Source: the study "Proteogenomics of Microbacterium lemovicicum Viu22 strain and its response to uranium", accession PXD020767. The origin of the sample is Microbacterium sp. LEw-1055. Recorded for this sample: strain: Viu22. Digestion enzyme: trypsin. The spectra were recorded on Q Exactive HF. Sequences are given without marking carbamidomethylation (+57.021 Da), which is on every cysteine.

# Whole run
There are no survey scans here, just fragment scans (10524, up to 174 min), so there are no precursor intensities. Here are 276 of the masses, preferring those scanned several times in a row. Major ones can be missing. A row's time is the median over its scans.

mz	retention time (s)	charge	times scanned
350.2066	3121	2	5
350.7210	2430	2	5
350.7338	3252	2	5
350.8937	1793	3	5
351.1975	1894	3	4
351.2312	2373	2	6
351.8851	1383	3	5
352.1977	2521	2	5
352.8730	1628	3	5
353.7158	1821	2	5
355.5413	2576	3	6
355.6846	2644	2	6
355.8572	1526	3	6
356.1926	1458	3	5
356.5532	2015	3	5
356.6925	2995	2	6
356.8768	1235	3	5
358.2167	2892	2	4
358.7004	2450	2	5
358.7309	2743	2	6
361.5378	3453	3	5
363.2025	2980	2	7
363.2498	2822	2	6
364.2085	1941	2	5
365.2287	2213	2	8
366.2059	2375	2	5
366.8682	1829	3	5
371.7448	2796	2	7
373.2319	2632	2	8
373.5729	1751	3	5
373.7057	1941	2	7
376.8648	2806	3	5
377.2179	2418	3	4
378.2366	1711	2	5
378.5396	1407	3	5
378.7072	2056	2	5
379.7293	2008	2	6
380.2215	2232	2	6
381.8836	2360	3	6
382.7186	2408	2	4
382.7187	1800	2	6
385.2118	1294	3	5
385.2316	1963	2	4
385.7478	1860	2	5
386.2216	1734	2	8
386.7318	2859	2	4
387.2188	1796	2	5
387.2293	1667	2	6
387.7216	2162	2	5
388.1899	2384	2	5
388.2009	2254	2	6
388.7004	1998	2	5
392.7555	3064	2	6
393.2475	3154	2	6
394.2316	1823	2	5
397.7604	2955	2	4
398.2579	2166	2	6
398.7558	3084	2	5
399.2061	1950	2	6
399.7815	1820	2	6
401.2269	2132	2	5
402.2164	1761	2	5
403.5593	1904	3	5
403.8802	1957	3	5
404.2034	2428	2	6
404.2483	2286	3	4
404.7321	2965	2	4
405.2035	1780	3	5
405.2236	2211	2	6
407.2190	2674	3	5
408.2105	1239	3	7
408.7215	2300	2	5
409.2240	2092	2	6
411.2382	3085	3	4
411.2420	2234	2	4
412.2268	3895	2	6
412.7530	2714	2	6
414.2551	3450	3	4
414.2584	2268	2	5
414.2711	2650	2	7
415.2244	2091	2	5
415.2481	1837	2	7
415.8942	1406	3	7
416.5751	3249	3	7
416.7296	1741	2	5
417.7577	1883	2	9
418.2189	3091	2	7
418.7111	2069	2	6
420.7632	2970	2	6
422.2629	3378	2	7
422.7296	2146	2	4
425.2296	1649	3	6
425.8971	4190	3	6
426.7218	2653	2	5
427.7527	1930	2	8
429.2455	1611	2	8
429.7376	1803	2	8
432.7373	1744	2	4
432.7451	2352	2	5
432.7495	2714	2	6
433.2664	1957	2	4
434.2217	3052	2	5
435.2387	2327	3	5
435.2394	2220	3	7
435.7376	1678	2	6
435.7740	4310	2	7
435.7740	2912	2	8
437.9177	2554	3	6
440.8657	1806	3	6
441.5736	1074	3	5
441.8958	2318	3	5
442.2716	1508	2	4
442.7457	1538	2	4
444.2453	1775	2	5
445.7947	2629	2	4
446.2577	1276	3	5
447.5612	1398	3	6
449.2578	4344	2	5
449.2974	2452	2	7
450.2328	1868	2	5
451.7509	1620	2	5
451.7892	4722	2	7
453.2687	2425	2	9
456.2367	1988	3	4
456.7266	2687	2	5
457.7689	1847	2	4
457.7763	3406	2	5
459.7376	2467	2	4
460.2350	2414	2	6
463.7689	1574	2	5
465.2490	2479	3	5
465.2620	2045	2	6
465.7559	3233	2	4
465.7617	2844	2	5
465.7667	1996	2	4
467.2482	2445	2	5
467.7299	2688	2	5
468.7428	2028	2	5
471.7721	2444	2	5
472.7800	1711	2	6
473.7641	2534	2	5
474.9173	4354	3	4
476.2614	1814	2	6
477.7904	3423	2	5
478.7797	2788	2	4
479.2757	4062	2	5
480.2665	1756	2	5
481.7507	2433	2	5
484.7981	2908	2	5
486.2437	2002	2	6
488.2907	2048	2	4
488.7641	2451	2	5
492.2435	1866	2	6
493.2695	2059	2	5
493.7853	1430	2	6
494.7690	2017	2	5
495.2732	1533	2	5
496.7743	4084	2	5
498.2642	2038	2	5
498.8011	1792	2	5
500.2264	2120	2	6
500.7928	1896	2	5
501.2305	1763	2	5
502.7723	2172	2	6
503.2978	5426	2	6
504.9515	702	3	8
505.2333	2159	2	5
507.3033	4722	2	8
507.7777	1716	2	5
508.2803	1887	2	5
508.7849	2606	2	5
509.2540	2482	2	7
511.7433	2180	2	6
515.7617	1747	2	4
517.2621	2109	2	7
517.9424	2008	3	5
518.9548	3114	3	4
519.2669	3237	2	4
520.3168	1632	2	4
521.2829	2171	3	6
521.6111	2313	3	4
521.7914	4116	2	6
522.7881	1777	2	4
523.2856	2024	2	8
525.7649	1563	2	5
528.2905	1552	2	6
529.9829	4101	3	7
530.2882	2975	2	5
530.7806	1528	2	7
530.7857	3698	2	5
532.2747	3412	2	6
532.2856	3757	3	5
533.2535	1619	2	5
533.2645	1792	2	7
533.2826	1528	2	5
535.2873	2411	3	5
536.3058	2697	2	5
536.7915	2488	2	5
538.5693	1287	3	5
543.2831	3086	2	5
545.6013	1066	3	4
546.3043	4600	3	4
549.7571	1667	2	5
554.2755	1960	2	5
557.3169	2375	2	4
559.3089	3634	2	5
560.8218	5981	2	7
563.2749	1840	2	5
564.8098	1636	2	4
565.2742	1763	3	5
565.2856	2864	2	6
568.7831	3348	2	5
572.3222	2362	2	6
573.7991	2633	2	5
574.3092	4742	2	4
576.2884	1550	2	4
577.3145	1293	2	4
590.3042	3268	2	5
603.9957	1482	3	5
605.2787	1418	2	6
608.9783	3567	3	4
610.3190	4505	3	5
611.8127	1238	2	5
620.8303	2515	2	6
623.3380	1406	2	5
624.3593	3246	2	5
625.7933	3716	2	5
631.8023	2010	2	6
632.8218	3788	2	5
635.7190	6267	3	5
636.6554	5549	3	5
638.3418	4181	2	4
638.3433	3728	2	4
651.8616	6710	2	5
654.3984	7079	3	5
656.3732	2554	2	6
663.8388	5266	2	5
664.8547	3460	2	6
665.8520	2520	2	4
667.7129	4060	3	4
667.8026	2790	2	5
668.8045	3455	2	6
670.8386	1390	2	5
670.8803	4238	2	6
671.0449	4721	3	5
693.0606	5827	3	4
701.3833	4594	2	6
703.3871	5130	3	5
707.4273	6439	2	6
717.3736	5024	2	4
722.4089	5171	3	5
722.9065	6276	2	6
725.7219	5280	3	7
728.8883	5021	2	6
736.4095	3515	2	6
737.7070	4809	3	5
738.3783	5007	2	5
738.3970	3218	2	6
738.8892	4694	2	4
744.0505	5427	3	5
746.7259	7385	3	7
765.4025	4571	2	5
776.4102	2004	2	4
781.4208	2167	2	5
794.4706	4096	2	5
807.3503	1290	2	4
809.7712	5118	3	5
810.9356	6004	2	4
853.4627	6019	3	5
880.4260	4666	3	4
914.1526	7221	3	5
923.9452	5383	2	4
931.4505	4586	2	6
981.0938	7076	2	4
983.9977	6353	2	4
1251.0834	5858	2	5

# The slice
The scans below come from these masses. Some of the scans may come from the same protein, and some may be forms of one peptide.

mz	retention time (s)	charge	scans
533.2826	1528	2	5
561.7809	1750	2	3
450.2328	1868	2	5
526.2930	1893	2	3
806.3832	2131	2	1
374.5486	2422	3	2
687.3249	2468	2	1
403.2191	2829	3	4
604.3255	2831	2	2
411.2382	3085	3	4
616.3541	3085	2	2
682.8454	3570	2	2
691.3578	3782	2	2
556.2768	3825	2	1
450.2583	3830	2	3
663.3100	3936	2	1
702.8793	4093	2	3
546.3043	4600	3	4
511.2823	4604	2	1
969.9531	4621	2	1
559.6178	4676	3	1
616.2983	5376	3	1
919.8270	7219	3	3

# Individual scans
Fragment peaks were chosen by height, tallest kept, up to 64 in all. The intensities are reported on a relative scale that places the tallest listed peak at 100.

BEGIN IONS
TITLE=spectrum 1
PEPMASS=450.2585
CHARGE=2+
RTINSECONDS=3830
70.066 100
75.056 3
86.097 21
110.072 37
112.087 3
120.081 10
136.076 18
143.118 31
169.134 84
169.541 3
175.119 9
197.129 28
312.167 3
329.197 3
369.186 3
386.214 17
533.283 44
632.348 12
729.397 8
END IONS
Candidate: GIPVFGPGR
Certainty: 0.99
Lower-ranked matches: none
Annotation:
70.066  Imm-P
86.097  Imm-L/I
112.087  Imm-R-NH3
120.081  Imm-F
143.118  a(2)
169.134  internal PV-CO
175.119  y(1)
197.129  internal PV
312.167  y(3)-NH3
329.197  y(3)
369.186  y(4)-NH3
386.214  y(4)
533.283  y(5)
632.348  y(6)
729.397  y(7)

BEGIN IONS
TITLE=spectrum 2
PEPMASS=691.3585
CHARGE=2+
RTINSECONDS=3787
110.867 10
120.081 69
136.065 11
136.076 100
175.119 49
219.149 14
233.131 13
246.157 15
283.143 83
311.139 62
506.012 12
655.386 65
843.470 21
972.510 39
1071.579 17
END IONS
Candidate: YFVESTPGIAAAR
Certainty: 0.99
Lower-ranked matches: none
Annotation:
120.081  Imm-F
136.076  Imm-Y
175.119  y(1)
246.157  y(2)
283.143  a(2)
311.139  b(2)
655.386  y(7)
843.470  y(9)
972.510  y(10)
1071.579  y(11)

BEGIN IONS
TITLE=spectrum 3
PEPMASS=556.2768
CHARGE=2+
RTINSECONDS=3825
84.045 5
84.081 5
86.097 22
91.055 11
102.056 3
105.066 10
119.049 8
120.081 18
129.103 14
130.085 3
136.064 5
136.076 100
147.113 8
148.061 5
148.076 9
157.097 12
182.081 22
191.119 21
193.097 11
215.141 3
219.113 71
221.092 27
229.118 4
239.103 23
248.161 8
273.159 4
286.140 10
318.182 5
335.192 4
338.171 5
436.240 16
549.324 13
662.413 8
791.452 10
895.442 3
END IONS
Candidate: no confident match

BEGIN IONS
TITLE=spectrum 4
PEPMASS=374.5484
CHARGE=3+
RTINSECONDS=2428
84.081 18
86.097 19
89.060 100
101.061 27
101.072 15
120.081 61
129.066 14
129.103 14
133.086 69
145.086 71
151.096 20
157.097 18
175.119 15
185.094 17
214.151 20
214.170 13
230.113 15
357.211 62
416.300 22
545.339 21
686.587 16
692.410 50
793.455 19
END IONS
Candidate: VGATTFELRK
Certainty: 0.99
Lower-ranked matches: none
From: FHA domain-containing protein (MTE01_18670, A0A4Y3QLF4, Microbacterium testaceum)
Annotation:
84.081  Imm-K-NH3
86.097  Imm-L/I
120.081  Imm-F
129.103  a(2)
157.097  b(2)
230.113  internal GAT
416.300  y(3)
545.339  y(4)
692.410  y(5)
793.455  y(6)

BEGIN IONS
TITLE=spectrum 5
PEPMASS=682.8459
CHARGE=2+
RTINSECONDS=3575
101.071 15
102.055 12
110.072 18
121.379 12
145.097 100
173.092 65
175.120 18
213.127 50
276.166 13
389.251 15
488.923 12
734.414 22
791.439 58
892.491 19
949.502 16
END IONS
Candidate: TAENGTGPFTLTR
Certainty: 0.99
Lower-ranked matches: none
From: ABC transporter substrate-binding protein (F6W70_06190, A0AAD3ZZX5, Microbacterium maritypicum)
Annotation:
102.055  Imm-E
145.097  a(2)
173.092  b(2)
175.120  y(1)
276.166  y(2)
389.251  y(3)
734.414  y(6)
791.439  y(7)
892.491  y(8)
949.502  y(9)

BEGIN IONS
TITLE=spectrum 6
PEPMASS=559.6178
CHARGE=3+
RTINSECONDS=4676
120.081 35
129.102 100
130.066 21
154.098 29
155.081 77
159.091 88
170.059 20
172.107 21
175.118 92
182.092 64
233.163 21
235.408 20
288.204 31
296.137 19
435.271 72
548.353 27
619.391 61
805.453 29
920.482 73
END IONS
Candidate: QANEWKDGEALFLR
Certainty: 0.99
Lower-ranked matches: none
From: Single-stranded DNA-binding protein (MTE01_19330, A0A4Y3QNA6, Microbacterium testaceum)
Annotation:
120.081  Imm-F
159.091  Imm-W
172.107  a(2)
175.118  y(1)
182.092  b(2)-H2O
288.204  y(2)
296.137  b(3)-H2O
435.271  y(3)
548.353  y(4)
619.391  y(5)
805.453  y(7)
920.482  y(8)

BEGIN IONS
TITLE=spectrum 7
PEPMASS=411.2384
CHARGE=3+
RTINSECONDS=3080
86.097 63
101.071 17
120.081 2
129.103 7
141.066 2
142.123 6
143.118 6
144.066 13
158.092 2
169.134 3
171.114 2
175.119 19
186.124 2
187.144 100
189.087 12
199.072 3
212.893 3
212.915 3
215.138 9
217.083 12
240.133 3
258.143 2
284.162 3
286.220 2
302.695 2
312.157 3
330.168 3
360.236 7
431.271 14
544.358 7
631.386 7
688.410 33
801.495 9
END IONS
Candidate: TLDTLGSLAGKR
Certainty: 0.99
Lower-ranked matches: none
Annotation:
86.097  Imm-L/I
143.118  internal LG-CO
158.092  y(1)-NH3
171.114  internal LG
175.119  y(1)
186.124  internal GK
187.144  a(2)
189.087  internal DT-CO
199.072  internal DT-H2O
215.138  b(2)
217.083  internal DT
240.133  internal LGS-H2O
258.143  internal LGS
312.157  b(3)-H2O
330.168  b(3)
360.236  y(3)
431.271  y(4)
544.358  y(5)
631.386  y(6)
688.410  y(7)
801.495  y(8)

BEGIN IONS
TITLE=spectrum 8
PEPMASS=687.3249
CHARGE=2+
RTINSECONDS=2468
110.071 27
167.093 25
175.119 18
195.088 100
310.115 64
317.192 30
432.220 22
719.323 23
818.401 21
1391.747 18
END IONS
Candidate: GHDFVVTADDAAR
Certainty: 0.99
Lower-ranked matches: none
Annotation:
110.071  Imm-H
167.093  a(2)
175.119  y(1)
195.088  b(2)
310.115  b(3)
317.192  y(3)
432.220  y(4)
818.401  y(8)

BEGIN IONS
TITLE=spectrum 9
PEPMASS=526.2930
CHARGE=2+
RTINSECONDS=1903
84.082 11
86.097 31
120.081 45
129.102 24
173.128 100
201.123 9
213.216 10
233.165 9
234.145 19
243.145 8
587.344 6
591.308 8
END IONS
Candidate: SIFLNKDSK
Certainty: 0.90
Lower-ranked matches: none
Annotation:
84.082  Imm-K-NH3
86.097  Imm-L/I
120.081  Imm-F
129.102  y(1)-H2O
173.128  a(2)
201.123  b(2)
234.145  y(2)
243.145  internal NK
591.308  y(5)

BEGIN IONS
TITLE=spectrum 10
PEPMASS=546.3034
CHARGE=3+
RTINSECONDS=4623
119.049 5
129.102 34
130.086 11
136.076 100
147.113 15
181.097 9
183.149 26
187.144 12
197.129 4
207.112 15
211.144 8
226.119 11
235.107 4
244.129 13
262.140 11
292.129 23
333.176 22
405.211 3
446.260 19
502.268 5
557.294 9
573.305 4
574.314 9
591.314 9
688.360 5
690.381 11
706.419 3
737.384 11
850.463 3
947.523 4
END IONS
Candidate: AYDKLVPIYQIADK
Certainty: 0.99
Lower-ranked matches: none
Annotation:
129.102  y(1)-H2O
130.086  y(1)-NH3
136.076  Imm-Y
147.113  y(1)
183.149  internal PI-CO
197.129  internal VP
207.112  a(2)
211.144  internal PI
235.107  b(2)
244.129  y(2)-H2O
262.140  y(2)
292.129  internal YQ
333.176  y(3)
405.211  internal IYQ
446.260  y(4)
502.268  internal PIYQ
557.294  y(5)-NH3
573.305  b(5)-H2O
574.314  y(5)
591.314  b(5)
690.381  b(6)
737.384  y(6)
850.463  y(7)
947.523  y(8)

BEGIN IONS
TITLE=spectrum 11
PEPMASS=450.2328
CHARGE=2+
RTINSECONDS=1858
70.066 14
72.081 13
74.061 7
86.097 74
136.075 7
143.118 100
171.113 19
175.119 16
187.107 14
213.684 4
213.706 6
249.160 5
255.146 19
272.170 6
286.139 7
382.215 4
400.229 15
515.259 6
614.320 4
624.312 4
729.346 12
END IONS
Candidate: GLDVDQPR
Certainty: 0.99
Lower-ranked matches: none
From: Glutamine--fructose-6-phosphate aminotransferase [isomerizing] (glmS_1, A0A4Y3QIX3, Microbacterium testaceum)
Annotation:
70.066  Imm-P
72.081  Imm-V
86.097  Imm-L/I
143.118  a(2)
171.113  b(2)
175.119  y(1)
255.146  y(2)-NH3
272.170  y(2)
286.139  b(3)
382.215  y(3)-H2O
400.229  y(3)
515.259  y(4)
614.320  y(5)
729.346  y(6)

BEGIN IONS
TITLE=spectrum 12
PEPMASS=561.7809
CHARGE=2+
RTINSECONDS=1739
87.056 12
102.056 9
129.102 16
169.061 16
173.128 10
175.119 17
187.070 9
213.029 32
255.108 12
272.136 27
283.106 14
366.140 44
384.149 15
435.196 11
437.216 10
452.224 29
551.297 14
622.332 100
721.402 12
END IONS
Candidate: EGNTVAVYNR
Certainty: 0.99
Lower-ranked matches: none
Annotation:
87.056  Imm-N
102.056  a(1)
169.061  b(2)-H2O
175.119  y(1)
187.070  b(2)
272.136  y(2)-NH3
283.106  b(3)-H2O
384.149  b(4)-H2O
435.196  y(3)-NH3
452.224  y(3)
551.297  y(4)
622.332  y(5)
721.402  y(6)

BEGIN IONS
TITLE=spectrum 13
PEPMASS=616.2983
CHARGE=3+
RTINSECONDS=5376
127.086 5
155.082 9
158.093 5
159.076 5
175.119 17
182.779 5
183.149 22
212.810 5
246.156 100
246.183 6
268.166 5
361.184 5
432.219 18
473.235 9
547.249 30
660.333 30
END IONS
Candidate: LGPLFDEANTELDADAR
Certainty: 0.90
Lower-ranked matches: none
Annotation:
127.086  internal GP-CO
155.082  internal GP
158.093  y(1)-NH3
175.119  y(1)
246.156  y(2)
268.166  b(3)
361.184  y(3)
432.219  y(4)
547.249  y(5)
660.333  y(6)

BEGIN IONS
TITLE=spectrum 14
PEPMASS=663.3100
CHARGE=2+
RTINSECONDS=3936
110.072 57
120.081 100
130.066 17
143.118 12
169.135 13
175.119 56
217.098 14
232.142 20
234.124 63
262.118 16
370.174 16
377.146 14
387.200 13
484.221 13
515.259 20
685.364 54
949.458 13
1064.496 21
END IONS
Candidate: NFDTYGLGAPDR
Certainty: 0.99
Lower-ranked matches: none
Annotation:
120.081  Imm-F
175.119  y(1)
234.124  a(2)
262.118  b(2)
370.174  y(3)-NH3
377.146  b(3)
387.200  y(3)
515.259  y(5)
685.364  y(7)
1064.496  y(10)

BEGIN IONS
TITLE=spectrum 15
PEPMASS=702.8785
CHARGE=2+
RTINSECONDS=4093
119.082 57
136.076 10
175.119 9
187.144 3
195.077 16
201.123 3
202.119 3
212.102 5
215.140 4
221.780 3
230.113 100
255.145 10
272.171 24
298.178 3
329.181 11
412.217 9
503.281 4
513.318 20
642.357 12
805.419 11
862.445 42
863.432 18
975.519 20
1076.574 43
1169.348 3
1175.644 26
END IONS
Candidate: TQVTLGYEGAIPR
Certainty: 0.99
Lower-ranked matches: none
Annotation:
136.076  Imm-Y
175.119  y(1)
187.144  internal TL-CO
201.123  internal VT
202.119  a(2)
212.102  b(2)-H2O
215.140  internal TL
230.113  b(2)
255.145  y(2)-NH3
272.171  y(2)
329.181  b(3)
412.217  b(4)-H2O
513.318  y(5)
642.357  y(6)
805.419  y(7)
862.445  y(8)
975.519  y(9)
1076.574  y(10)
1175.644  y(11)

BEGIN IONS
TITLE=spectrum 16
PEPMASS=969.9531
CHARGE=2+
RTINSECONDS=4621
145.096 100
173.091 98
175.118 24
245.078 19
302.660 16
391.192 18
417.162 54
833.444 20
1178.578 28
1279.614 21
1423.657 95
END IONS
Candidate: TAEDVGSTTEDMLVVSER
Certainty: 0.90
Lower-ranked matches: none
Annotation:
145.096  a(2)
173.091  b(2)
175.118  y(1)
245.078  internal ED
391.192  y(3)
417.162  b(4)
833.444  y(7)
1178.578  y(10)
1279.614  y(11)
1423.657  y(13)

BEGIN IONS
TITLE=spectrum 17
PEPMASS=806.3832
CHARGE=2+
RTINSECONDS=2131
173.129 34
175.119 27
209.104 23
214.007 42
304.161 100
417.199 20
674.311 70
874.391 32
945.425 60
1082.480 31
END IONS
Candidate: SISEIHAAEPSADER
Certainty: 0.99
Lower-ranked matches: none
Annotation:
173.129  a(2)
175.119  y(1)
209.104  internal HA
304.161  y(2)
417.199  b(4)
674.311  y(6)
874.391  y(8)
945.425  y(9)
1082.480  y(10)

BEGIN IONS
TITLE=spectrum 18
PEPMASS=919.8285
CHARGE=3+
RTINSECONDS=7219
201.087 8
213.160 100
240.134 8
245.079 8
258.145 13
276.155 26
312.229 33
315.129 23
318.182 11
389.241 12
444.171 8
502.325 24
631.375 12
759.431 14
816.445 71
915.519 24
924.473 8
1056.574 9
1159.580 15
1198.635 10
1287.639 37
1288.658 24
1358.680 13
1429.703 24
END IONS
Candidate: no confident match

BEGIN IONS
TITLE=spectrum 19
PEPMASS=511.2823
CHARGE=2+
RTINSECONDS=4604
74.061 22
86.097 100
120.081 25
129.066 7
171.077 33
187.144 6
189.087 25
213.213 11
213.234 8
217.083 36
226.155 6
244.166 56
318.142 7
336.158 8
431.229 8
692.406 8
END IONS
Candidate: TDISFTLPK
Certainty: 0.90
Lower-ranked matches: none
From: Aspartokinase (RSA3_12720, A0A147F5G4, Microbacterium testaceum)
Annotation:
74.061  a(1)
86.097  Imm-L/I
120.081  Imm-F
189.087  a(2)
217.083  b(2)
226.155  y(2)-H2O
244.166  y(2)
318.142  internal SFT-H2O
336.158  internal SFT
692.406  y(6)

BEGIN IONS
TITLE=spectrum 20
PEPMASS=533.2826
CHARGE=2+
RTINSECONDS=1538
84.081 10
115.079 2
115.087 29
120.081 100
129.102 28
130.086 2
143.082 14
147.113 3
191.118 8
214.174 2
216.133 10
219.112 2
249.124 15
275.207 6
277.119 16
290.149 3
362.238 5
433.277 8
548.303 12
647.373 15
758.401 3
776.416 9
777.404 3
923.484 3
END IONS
Candidate: AAFEVDASKK
Certainty: 0.99
Lower-ranked matches: none
Annotation:
84.081  Imm-K-NH3
115.087  a(2)
120.081  Imm-F
129.102  y(1)-H2O
130.086  y(1)-NH3
143.082  b(2)
147.113  y(1)
191.118  internal AF-CO
216.133  internal SK
219.112  internal AF
249.124  internal FE-CO
275.207  y(2)
277.119  internal FE
290.149  b(3)
362.238  y(3)
433.277  y(4)
548.303  y(5)
647.373  y(6)
758.401  y(7)-H2O
776.416  y(7)
923.484  y(8)

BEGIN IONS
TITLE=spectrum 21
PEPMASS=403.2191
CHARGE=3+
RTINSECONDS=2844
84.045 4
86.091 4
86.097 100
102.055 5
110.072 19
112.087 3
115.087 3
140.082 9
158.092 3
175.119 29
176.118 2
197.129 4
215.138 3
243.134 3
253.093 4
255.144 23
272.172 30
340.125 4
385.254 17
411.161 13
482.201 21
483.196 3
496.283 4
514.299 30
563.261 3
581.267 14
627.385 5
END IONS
Candidate: ASHDAVIEIPR
Certainty: 0.99
Lower-ranked matches: none
Annotation:
84.045  Imm-E-H2O
86.097  Imm-L/I
102.055  Imm-E
110.072  Imm-H
112.087  Imm-R-NH3
158.092  y(1)-NH3
175.119  y(1)
215.138  internal IE-CO
243.134  internal IE
253.093  internal HD
255.144  y(2)-NH3
272.172  y(2)
340.125  internal SHD
385.254  y(3)
411.161  b(4)
482.201  b(5)
496.283  y(4)-H2O
514.299  y(4)
563.261  b(6)-H2O
581.267  b(6)
627.385  y(5)

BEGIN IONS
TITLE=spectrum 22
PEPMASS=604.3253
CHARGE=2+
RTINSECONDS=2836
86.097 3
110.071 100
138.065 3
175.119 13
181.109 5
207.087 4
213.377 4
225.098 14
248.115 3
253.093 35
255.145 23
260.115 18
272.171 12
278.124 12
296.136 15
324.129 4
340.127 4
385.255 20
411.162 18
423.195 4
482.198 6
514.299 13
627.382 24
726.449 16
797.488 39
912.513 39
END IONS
Same neutral mass as scan 21, at another charge and at about the same time. Recurring here: scan 21's b(4), b(5), y(1), y(2), y(3), y(4) and y(5).
Candidate: ASHDAVIEIPR
Certainty: 0.99
Lower-ranked matches: none
Annotation:
86.097  Imm-L/I
110.071  Imm-H
175.119  y(1)
207.087  internal SH-H2O
225.098  internal SH
253.093  internal HD
255.145  y(2)-NH3
272.171  y(2)
278.124  b(3)-H2O
296.136  b(3)
324.129  internal HDA
340.127  internal SHD
385.255  y(3)
411.162  b(4)
423.195  internal HDAV
482.198  b(5)
514.299  y(4)
627.382  y(5)
726.449  y(6)
797.488  y(7)
912.513  y(8)

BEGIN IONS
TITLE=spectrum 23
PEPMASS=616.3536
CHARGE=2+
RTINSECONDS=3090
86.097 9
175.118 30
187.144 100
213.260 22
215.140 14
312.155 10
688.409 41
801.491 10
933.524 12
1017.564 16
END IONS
The same neutral mass as scan 7, at another charge and at about the same time. Recurring here: that scan's b(2), y(1), y(7) and y(8).
Candidate: TLDTLGSLAGKR
Certainty: 0.90
Lower-ranked matches: none
Annotation:
86.097  Imm-L/I
175.118  y(1)
187.144  a(2)
215.140  b(2)
312.155  b(3)-H2O
688.409  y(7)
801.491  y(8)
1017.564  y(10)

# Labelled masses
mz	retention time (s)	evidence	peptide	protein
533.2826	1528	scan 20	AAFEVDASKK	-
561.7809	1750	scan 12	EGNTVAVYNR	-
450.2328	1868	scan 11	GLDVDQPR	Glutamine--fructose-6-phosphate aminotransferase [isomerizing] (A0A4Y3QIX3)
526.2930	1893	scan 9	SIFLNKDSK	-
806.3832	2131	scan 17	SISEIHAAEPSADER	-
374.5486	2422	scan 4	VGATTFELRK	FHA domain-containing protein (A0A4Y3QLF4)
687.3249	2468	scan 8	GHDFVVTADDAAR	-
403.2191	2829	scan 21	ASHDAVIEIPR	-
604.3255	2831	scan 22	ASHDAVIEIPR	-
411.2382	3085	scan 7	TLDTLGSLAGKR	-
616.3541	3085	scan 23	TLDTLGSLAGKR	-
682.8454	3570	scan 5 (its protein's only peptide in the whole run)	TAENGTGPFTLTR	ABC transporter substrate-binding protein (A0AAD3ZZX5) (rests on one peptide)
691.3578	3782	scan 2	YFVESTPGIAAAR	-
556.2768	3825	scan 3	no label	-
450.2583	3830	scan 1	GIPVFGPGR	-
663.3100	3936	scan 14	NFDTYGLGAPDR	-
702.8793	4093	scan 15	TQVTLGYEGAIPR	-
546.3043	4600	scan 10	AYDKLVPIYQIADK	-
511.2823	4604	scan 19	TDISFTLPK	Aspartokinase (A0A147F5G4)
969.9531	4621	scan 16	TAEDVGSTTEDMLVVSER	-
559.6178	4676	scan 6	QANEWKDGEALFLR	Single-stranded DNA-binding protein (A0A4Y3QNA6)
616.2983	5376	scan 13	LGPLFDEANTELDADAR	-
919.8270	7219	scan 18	no label	-